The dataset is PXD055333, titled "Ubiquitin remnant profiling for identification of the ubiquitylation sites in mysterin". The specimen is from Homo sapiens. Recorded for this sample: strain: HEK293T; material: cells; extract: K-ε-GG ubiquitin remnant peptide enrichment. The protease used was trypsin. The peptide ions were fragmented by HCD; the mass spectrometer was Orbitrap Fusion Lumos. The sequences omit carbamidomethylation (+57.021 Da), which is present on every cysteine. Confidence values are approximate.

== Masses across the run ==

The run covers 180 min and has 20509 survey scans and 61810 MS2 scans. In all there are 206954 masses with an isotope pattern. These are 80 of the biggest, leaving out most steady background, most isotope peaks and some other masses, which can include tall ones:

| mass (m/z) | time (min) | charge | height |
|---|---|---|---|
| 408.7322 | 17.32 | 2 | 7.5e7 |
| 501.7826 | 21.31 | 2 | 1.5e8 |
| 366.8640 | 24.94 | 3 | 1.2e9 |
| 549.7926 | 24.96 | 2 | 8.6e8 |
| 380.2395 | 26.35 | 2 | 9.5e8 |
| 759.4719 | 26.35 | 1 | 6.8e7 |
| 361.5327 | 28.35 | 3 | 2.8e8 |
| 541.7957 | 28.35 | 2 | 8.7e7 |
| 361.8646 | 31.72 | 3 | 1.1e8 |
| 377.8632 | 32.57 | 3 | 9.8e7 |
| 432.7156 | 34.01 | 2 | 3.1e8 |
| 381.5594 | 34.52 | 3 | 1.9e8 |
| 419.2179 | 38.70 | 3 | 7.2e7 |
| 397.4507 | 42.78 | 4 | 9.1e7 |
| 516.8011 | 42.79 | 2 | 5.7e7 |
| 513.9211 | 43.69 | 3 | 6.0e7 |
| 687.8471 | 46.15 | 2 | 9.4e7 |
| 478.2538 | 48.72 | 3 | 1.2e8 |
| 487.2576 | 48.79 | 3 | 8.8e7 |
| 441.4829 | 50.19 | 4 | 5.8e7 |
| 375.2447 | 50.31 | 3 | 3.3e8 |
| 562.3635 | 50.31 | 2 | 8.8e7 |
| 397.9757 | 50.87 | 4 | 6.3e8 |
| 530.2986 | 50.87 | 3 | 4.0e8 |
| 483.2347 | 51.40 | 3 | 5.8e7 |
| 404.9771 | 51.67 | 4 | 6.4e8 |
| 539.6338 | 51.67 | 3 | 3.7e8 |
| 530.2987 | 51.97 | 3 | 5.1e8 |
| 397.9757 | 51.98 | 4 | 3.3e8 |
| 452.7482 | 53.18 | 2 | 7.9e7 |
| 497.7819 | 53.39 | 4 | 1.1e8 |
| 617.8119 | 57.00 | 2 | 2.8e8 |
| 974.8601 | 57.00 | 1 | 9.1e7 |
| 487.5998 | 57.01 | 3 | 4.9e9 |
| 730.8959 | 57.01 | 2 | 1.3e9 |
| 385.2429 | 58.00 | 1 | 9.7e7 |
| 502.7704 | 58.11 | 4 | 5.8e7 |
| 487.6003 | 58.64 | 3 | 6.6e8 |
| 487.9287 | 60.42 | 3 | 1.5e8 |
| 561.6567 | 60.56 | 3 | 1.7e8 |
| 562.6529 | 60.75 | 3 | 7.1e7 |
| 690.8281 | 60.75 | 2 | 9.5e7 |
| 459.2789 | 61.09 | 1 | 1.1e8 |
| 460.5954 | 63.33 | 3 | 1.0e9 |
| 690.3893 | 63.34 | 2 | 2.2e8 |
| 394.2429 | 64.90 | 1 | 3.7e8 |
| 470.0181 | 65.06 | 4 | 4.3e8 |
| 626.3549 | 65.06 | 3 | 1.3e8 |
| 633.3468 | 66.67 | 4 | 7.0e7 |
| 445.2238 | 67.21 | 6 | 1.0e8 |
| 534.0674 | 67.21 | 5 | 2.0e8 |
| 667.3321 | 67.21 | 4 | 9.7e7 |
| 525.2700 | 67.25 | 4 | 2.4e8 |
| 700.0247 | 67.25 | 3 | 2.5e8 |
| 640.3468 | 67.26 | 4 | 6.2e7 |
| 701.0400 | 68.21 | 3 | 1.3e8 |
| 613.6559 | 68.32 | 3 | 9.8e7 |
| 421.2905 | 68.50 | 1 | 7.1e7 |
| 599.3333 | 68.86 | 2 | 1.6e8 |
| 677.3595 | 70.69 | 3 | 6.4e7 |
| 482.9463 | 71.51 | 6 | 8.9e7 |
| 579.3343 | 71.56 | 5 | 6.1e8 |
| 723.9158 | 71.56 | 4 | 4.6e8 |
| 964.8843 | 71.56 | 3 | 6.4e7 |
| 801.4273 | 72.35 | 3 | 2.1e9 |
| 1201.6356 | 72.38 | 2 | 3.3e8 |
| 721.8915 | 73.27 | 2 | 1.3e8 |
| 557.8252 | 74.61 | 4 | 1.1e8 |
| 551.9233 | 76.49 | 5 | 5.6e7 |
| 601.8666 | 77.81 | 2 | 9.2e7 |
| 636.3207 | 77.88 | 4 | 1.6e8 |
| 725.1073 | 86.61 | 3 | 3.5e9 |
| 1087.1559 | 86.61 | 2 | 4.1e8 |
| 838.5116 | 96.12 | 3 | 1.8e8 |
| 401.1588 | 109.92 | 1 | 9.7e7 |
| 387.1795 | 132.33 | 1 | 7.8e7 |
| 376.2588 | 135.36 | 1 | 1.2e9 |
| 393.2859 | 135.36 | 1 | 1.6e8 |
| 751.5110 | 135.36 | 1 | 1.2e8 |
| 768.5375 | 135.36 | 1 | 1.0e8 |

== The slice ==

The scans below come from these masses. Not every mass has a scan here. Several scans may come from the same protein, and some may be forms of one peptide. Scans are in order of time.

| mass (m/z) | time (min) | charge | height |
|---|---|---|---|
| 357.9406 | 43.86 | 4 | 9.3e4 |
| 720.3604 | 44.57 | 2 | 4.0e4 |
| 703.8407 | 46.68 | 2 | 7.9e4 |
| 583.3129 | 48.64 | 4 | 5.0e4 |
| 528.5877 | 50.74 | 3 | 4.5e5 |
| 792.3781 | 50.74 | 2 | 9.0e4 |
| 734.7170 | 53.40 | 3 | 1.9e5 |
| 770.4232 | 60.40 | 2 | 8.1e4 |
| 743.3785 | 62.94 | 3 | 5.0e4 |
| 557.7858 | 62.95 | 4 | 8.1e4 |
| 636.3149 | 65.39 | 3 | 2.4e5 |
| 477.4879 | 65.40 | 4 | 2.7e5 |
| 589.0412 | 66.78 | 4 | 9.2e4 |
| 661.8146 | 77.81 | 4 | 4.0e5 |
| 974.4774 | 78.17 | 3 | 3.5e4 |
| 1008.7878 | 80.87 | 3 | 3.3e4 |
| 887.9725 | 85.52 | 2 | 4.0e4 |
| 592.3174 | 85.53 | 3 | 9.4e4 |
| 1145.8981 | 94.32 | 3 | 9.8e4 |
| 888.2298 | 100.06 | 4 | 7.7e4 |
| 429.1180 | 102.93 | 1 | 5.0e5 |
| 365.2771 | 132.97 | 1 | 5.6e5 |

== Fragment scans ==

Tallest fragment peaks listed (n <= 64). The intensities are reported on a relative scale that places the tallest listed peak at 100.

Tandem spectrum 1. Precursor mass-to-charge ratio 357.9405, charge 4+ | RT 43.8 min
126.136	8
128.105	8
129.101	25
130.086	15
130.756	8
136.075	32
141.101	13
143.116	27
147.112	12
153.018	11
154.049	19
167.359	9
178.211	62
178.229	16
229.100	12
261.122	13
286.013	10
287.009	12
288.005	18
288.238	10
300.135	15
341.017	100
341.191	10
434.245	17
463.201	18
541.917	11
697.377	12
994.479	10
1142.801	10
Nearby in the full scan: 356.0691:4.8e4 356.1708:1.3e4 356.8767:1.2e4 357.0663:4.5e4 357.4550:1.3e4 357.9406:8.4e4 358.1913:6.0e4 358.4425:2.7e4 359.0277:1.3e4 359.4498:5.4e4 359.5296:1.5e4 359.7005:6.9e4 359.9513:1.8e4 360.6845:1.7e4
Assigned peaks:
immonium Y	136.08
y1-18	129.10
b4	463.20
y7^2+	434.25
internal PMA	300.14
y1-17	130.09
b2	261.12
y5	697.38
y1	147.11
y3	341.19
Rank 1: YPMAVGLNK(gg)GHK
Match confidence: 0.99

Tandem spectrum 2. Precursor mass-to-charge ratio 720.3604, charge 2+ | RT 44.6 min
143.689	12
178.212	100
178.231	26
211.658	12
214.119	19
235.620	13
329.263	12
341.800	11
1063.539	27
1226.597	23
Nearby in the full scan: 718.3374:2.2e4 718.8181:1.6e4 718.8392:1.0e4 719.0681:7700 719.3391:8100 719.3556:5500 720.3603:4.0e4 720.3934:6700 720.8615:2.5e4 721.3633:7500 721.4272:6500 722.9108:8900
Assigned peaks:
y8	1063.54
y9	1226.60
b2	214.12
Rank 1: VNYDTTESK(gg)LR
Match confidence: 0.60

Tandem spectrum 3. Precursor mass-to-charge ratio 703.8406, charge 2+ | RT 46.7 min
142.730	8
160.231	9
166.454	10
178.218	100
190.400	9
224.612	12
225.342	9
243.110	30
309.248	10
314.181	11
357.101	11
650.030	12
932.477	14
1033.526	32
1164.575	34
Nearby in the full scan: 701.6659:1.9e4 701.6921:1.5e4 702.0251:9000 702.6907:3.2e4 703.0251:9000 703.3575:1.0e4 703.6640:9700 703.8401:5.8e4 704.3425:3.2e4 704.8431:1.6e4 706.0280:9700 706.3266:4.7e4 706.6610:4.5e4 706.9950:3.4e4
Assigned peaks:
y8	1164.58
y7	1033.53
b2	243.11
y6	932.48
Rank 1: NQMTVK(gg)EWEK
Match confidence: 0.75
Also possible: NQMTVKEWEK(gg), 0.15

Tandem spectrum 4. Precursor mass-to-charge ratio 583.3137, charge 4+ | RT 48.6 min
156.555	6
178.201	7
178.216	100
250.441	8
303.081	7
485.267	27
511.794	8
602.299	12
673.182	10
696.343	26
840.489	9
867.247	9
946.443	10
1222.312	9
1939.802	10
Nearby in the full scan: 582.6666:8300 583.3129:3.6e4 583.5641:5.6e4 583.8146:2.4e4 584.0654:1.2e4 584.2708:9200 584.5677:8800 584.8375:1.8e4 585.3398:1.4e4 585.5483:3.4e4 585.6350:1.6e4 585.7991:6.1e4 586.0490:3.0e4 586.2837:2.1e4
Assigned peaks:
y13^2+	696.34
y11^2+	602.30
y8	946.44
b7	840.49
Rank 1: AAQK(gg)TLLVSTSAVDNNEAQKK
Match confidence: 0.60

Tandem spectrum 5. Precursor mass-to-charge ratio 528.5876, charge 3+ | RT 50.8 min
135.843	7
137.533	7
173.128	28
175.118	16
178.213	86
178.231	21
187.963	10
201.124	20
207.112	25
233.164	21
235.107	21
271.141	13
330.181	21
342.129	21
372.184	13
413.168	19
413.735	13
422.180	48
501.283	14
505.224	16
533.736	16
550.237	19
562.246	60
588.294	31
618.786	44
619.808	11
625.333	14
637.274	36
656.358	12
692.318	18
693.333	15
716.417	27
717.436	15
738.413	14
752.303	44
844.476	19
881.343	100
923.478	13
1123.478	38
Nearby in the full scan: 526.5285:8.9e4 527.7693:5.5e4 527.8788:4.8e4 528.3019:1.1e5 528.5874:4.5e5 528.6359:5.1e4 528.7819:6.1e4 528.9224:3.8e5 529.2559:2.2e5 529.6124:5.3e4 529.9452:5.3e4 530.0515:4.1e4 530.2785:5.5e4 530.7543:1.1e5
Assigned peaks:
y7	881.34
y8^2+	562.25
y3	422.18
y9^2+	618.79
y6	752.30
y8	1123.48
y5	637.27
a2	173.13
internal SF-28	207.11
internal SF	235.11
b3-18	330.18
b2	201.12
y4	550.24
y10^2+	692.32
y1	175.12
Rank 1: LSFLK(gg)EDSQSCR
Match confidence: 0.99

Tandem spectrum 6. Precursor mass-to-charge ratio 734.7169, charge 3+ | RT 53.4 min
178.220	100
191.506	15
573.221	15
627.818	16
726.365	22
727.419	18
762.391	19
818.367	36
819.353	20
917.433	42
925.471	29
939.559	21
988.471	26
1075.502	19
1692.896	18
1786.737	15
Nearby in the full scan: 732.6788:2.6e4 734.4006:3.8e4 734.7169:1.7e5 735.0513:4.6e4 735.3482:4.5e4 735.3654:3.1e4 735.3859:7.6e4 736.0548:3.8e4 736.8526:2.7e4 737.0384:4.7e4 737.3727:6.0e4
Assigned peaks:
y8	917.43
y7	818.37
y9	988.47
b8	939.56
y10	1075.50
b6	727.42
Rank 1: AAQK(gg)TLLVSTSAVDNNEAQK
Match confidence: 0.90

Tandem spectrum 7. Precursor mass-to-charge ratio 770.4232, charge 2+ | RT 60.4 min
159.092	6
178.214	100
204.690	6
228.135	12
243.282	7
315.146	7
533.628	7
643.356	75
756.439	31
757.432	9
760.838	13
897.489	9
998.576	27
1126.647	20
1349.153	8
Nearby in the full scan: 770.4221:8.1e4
Assigned peaks:
y6	643.36
y7	756.44
y8	998.58
y9	1126.65
b2	228.14
b6	897.49
internal WQ	315.15
immonium W	159.09
Rank 1: LNWQK(gg)LPSNVAR
Match confidence: 0.90

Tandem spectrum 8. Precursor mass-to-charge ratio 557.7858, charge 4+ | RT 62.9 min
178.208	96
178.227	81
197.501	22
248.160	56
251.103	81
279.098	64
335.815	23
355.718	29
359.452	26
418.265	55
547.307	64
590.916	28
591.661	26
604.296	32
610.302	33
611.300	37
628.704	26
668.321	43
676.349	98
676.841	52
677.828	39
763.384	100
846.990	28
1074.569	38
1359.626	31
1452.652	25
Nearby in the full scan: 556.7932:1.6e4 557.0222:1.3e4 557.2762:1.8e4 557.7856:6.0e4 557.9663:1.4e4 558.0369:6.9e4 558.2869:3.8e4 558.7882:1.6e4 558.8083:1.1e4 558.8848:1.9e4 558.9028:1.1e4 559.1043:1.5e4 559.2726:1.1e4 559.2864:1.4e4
Assigned peaks:
y7	763.38
y6	676.35
a2	251.10
b2	279.10
y5	547.31
y2	248.16
y4	418.27
b10^2+	676.84
b10-17^2+	668.32
b9-17^2+	611.30
b14^3+	604.30
Rank 1: DYIQK(gg)HPELNISEEGITK
Match confidence: 0.90

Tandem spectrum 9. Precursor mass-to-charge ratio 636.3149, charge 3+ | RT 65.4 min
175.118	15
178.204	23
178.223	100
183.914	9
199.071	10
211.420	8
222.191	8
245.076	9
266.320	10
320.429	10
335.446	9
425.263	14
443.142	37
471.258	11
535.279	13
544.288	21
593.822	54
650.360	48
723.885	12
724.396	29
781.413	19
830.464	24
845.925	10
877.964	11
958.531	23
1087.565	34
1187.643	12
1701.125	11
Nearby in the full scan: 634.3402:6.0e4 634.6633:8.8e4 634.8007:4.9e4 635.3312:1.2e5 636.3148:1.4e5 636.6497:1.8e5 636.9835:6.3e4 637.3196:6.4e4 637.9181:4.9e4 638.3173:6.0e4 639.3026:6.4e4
Assigned peaks:
y8^2+	593.82
y9^2+	650.36
b4-18	443.14
y7	1087.57
y5	830.46
y6	958.53
y7^2+	544.29
y11^2+	781.41
y1	175.12
y3	425.26
y7-18^2+	535.28
y10^2+	723.89
y6-17^2+	471.26
b2-18	199.07
y12^2+	845.93
internal ED	245.08
Rank 1: ESEDFIVEQYK(gg)HLR
Match confidence: 0.99

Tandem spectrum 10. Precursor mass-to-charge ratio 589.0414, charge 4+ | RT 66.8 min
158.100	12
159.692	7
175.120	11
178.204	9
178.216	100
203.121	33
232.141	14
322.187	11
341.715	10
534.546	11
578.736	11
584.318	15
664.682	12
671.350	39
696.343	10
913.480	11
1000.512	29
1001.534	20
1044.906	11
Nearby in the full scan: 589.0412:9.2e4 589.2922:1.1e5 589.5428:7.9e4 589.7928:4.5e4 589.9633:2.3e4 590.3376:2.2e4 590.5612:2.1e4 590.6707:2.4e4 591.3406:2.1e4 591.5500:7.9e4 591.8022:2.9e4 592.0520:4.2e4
Assigned peaks:
y5	671.35
a2	203.12
y7	1000.51
y4	584.32
y2	322.19
y6	913.48
y1	175.12
Rank 1: MVQVHELGCEGISK(gg)SYVFR
Match confidence: 0.90

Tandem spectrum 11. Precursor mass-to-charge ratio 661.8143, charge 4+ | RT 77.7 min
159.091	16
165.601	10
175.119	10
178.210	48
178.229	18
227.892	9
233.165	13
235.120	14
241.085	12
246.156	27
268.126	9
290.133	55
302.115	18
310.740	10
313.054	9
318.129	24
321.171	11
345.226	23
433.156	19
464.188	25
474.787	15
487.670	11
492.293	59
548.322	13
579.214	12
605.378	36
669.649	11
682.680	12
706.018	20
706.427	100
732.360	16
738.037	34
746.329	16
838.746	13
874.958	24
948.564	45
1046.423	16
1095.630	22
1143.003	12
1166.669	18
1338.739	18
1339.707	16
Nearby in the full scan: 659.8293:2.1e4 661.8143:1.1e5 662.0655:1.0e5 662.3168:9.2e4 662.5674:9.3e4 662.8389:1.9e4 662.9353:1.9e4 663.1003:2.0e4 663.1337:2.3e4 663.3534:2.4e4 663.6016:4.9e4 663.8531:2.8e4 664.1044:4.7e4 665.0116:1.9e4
Assigned peaks:
y6	706.43
y4	492.29
a2	290.13
y7	948.56
y5	605.38
y19^3+	738.04
y2	246.16
internal DPHN	464.19
b2	318.13
y15^2+	874.96
y3	345.23
y8	1095.63
b3	433.16
y9	1166.67
internal WD	302.12
immonium W	159.09
y7^2+	474.79
internal PH	235.12
y8^2+	548.32
y1	175.12
Rank 1: MWDPHNDPNAQGDAFK(gg)TLFVAR
Match confidence: 0.99

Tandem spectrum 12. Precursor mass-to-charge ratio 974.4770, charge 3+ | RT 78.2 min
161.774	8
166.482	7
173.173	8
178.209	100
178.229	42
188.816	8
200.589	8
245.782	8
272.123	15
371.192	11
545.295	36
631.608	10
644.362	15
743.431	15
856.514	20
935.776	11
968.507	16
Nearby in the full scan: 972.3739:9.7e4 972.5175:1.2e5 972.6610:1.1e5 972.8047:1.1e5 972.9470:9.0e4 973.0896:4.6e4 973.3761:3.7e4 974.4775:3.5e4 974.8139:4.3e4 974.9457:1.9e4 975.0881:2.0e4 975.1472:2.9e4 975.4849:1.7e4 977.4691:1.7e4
Assigned peaks:
y5	545.30
y8	856.51
y7	743.43
b3	272.12
y6	644.36
b4	371.19
Rank 1: AEAVESAQAGDK(gg)CDFTGTLIVVPDVSK
Match confidence: 0.60

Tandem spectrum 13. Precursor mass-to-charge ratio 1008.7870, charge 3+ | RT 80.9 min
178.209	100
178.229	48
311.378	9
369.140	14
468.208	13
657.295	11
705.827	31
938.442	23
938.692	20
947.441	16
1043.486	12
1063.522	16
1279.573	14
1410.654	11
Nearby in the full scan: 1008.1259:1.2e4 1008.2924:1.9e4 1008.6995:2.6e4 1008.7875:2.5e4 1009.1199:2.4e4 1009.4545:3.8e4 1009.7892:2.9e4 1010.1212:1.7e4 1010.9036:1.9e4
Assigned peaks:
y13^2+	705.83
y9	947.44
b3	369.14
b4	468.21
b10^2+	657.30
y13	1410.65
Rank 1: (pyro)-QQEVETELK(gg)MWDPHNDPNAQGDAFK
Match confidence: 0.60

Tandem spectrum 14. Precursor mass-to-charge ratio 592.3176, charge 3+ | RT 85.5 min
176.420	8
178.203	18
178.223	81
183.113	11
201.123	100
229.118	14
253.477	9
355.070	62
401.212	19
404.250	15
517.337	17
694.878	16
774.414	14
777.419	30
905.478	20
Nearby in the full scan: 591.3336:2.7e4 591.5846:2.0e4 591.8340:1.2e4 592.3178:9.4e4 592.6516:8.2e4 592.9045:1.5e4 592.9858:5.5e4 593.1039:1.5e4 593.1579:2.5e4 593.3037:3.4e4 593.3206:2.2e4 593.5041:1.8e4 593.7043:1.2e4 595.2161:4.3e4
Assigned peaks:
a2	201.12
y7	777.42
y8	905.48
internal SAK(gg)	401.21
y5	517.34
y11^2+	694.88
y4	404.25
b2	229.12
Rank 1: DLSAK(gg)QLQEMLGLSK
Match confidence: 0.90

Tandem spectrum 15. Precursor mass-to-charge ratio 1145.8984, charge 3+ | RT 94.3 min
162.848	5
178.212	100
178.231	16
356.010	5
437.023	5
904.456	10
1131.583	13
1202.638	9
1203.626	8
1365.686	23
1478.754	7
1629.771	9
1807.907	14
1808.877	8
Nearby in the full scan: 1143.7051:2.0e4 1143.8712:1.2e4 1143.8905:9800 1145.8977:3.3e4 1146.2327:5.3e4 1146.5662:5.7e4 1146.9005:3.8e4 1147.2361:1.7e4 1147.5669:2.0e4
Assigned peaks:
y12	1365.69
y10	1131.58
y11	1202.64
b14	1629.77
y13	1478.75
Rank 1: ECVGK(gg)TVTLQGNLDPCALYASEEEIGQLVK
Match confidence: 0.60

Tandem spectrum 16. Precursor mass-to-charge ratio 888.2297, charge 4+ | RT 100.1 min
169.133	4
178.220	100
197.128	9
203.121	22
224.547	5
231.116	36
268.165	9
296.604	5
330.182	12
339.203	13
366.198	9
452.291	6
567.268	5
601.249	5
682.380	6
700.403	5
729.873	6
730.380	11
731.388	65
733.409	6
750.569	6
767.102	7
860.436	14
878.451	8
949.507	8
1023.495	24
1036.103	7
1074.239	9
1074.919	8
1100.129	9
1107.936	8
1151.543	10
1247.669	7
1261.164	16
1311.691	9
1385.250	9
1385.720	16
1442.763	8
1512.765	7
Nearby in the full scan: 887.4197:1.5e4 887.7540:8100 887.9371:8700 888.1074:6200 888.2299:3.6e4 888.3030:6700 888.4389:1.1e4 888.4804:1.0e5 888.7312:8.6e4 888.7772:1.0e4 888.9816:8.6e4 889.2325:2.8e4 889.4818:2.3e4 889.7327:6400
Assigned peaks:
y6	731.39
b2	231.12
y8	1023.50
a2	203.12
y20^2+	1261.16
y7	860.44
internal PIQ	339.20
b3	330.18
y12^2+ 13C	730.38
y9	1151.54
y6^2+	366.20
y21^2+	1311.69
internal PVA	268.17
internal VP	197.13
y27^3+	1074.24
y12^2+	729.87
y9-18^2+	567.27
internal VP-28	169.13
Rank 1: MVVPVAALFTPLK(gg)ERPDLPPIQYEPVLCSR
Match confidence: 0.90

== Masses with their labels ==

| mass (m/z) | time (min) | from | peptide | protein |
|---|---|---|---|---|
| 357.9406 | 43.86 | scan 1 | YPMAVGLNK(gg)GHK | RPL36 |
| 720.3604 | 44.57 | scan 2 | VNYDTTESK(gg)LR (uncertain) | SNRNP70, if the peptide is right |
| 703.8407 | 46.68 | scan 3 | NQMTVK(gg)EWEK (site uncertain) | MCM6 |
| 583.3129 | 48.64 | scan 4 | AAQK(gg)TLLVSTSAVDNNEAQKK (uncertain) | RBM26, if the peptide is right |
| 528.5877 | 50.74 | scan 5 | LSFLK(gg)EDSQSCR | MMS19 |
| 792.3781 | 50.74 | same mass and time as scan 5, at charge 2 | LSFLK(gg)EDSQSCR | MMS19 |
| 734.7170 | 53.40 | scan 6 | AAQK(gg)TLLVSTSAVDNNEAQK | RBM26 |
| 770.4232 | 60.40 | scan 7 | LNWQK(gg)LPSNVAR | INF2 |
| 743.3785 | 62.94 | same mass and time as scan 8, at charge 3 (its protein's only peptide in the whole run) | DYIQK(gg)HPELNISEEGITK | UBTF (rests on one peptide) |
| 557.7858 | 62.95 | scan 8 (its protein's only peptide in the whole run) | DYIQK(gg)HPELNISEEGITK | UBTF (rests on one peptide) |
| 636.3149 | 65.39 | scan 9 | ESEDFIVEQYK(gg)HLR | MCM6 |
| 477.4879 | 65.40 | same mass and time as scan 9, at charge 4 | ESEDFIVEQYK(gg)HLR | MCM6 |
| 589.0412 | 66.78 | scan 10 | MVQVHELGCEGISK(gg)SYVFR | SEC23A |
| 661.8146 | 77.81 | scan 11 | MWDPHNDPNAQGDAFK(gg)TLFVAR | SNRNP70 |
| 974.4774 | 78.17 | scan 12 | AEAVESAQAGDK(gg)CDFTGTLIVVPDVSK (uncertain) | MCM6, if the peptide is right |
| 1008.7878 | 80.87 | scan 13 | (pyro)-QQEVETELK(gg)MWDPHNDPNAQGDAFK (uncertain) | SNRNP70, if the peptide is right |
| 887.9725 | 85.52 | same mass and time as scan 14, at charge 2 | DLSAK(gg)QLQEMLGLSK | SEC23A |
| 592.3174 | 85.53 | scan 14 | DLSAK(gg)QLQEMLGLSK | SEC23A |
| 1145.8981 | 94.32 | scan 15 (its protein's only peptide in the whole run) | ECVGK(gg)TVTLQGNLDPCALYASEEEIGQLVK (uncertain) | UROD, if the peptide is right (rests on one peptide) |
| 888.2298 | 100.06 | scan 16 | MVVPVAALFTPLK(gg)ERPDLPPIQYEPVLCSR | SEC23A |
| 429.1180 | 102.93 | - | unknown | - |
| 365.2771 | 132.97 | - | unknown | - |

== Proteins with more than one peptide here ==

- Scans 3 and 9: 2 peptides of DNA replication licensing factor MCM6 (MCM6, Q14566). These scans cover residues 327-336 and 589-602 of its 821 residues. Scan 12 may belong here too.
- Scans 10, 14 and 16: 3 peptides of Protein transport protein Sec23A (SEC23A, Q15436). These scans cover residues 34-63, 172-190 and 194-208 of its 765 residues.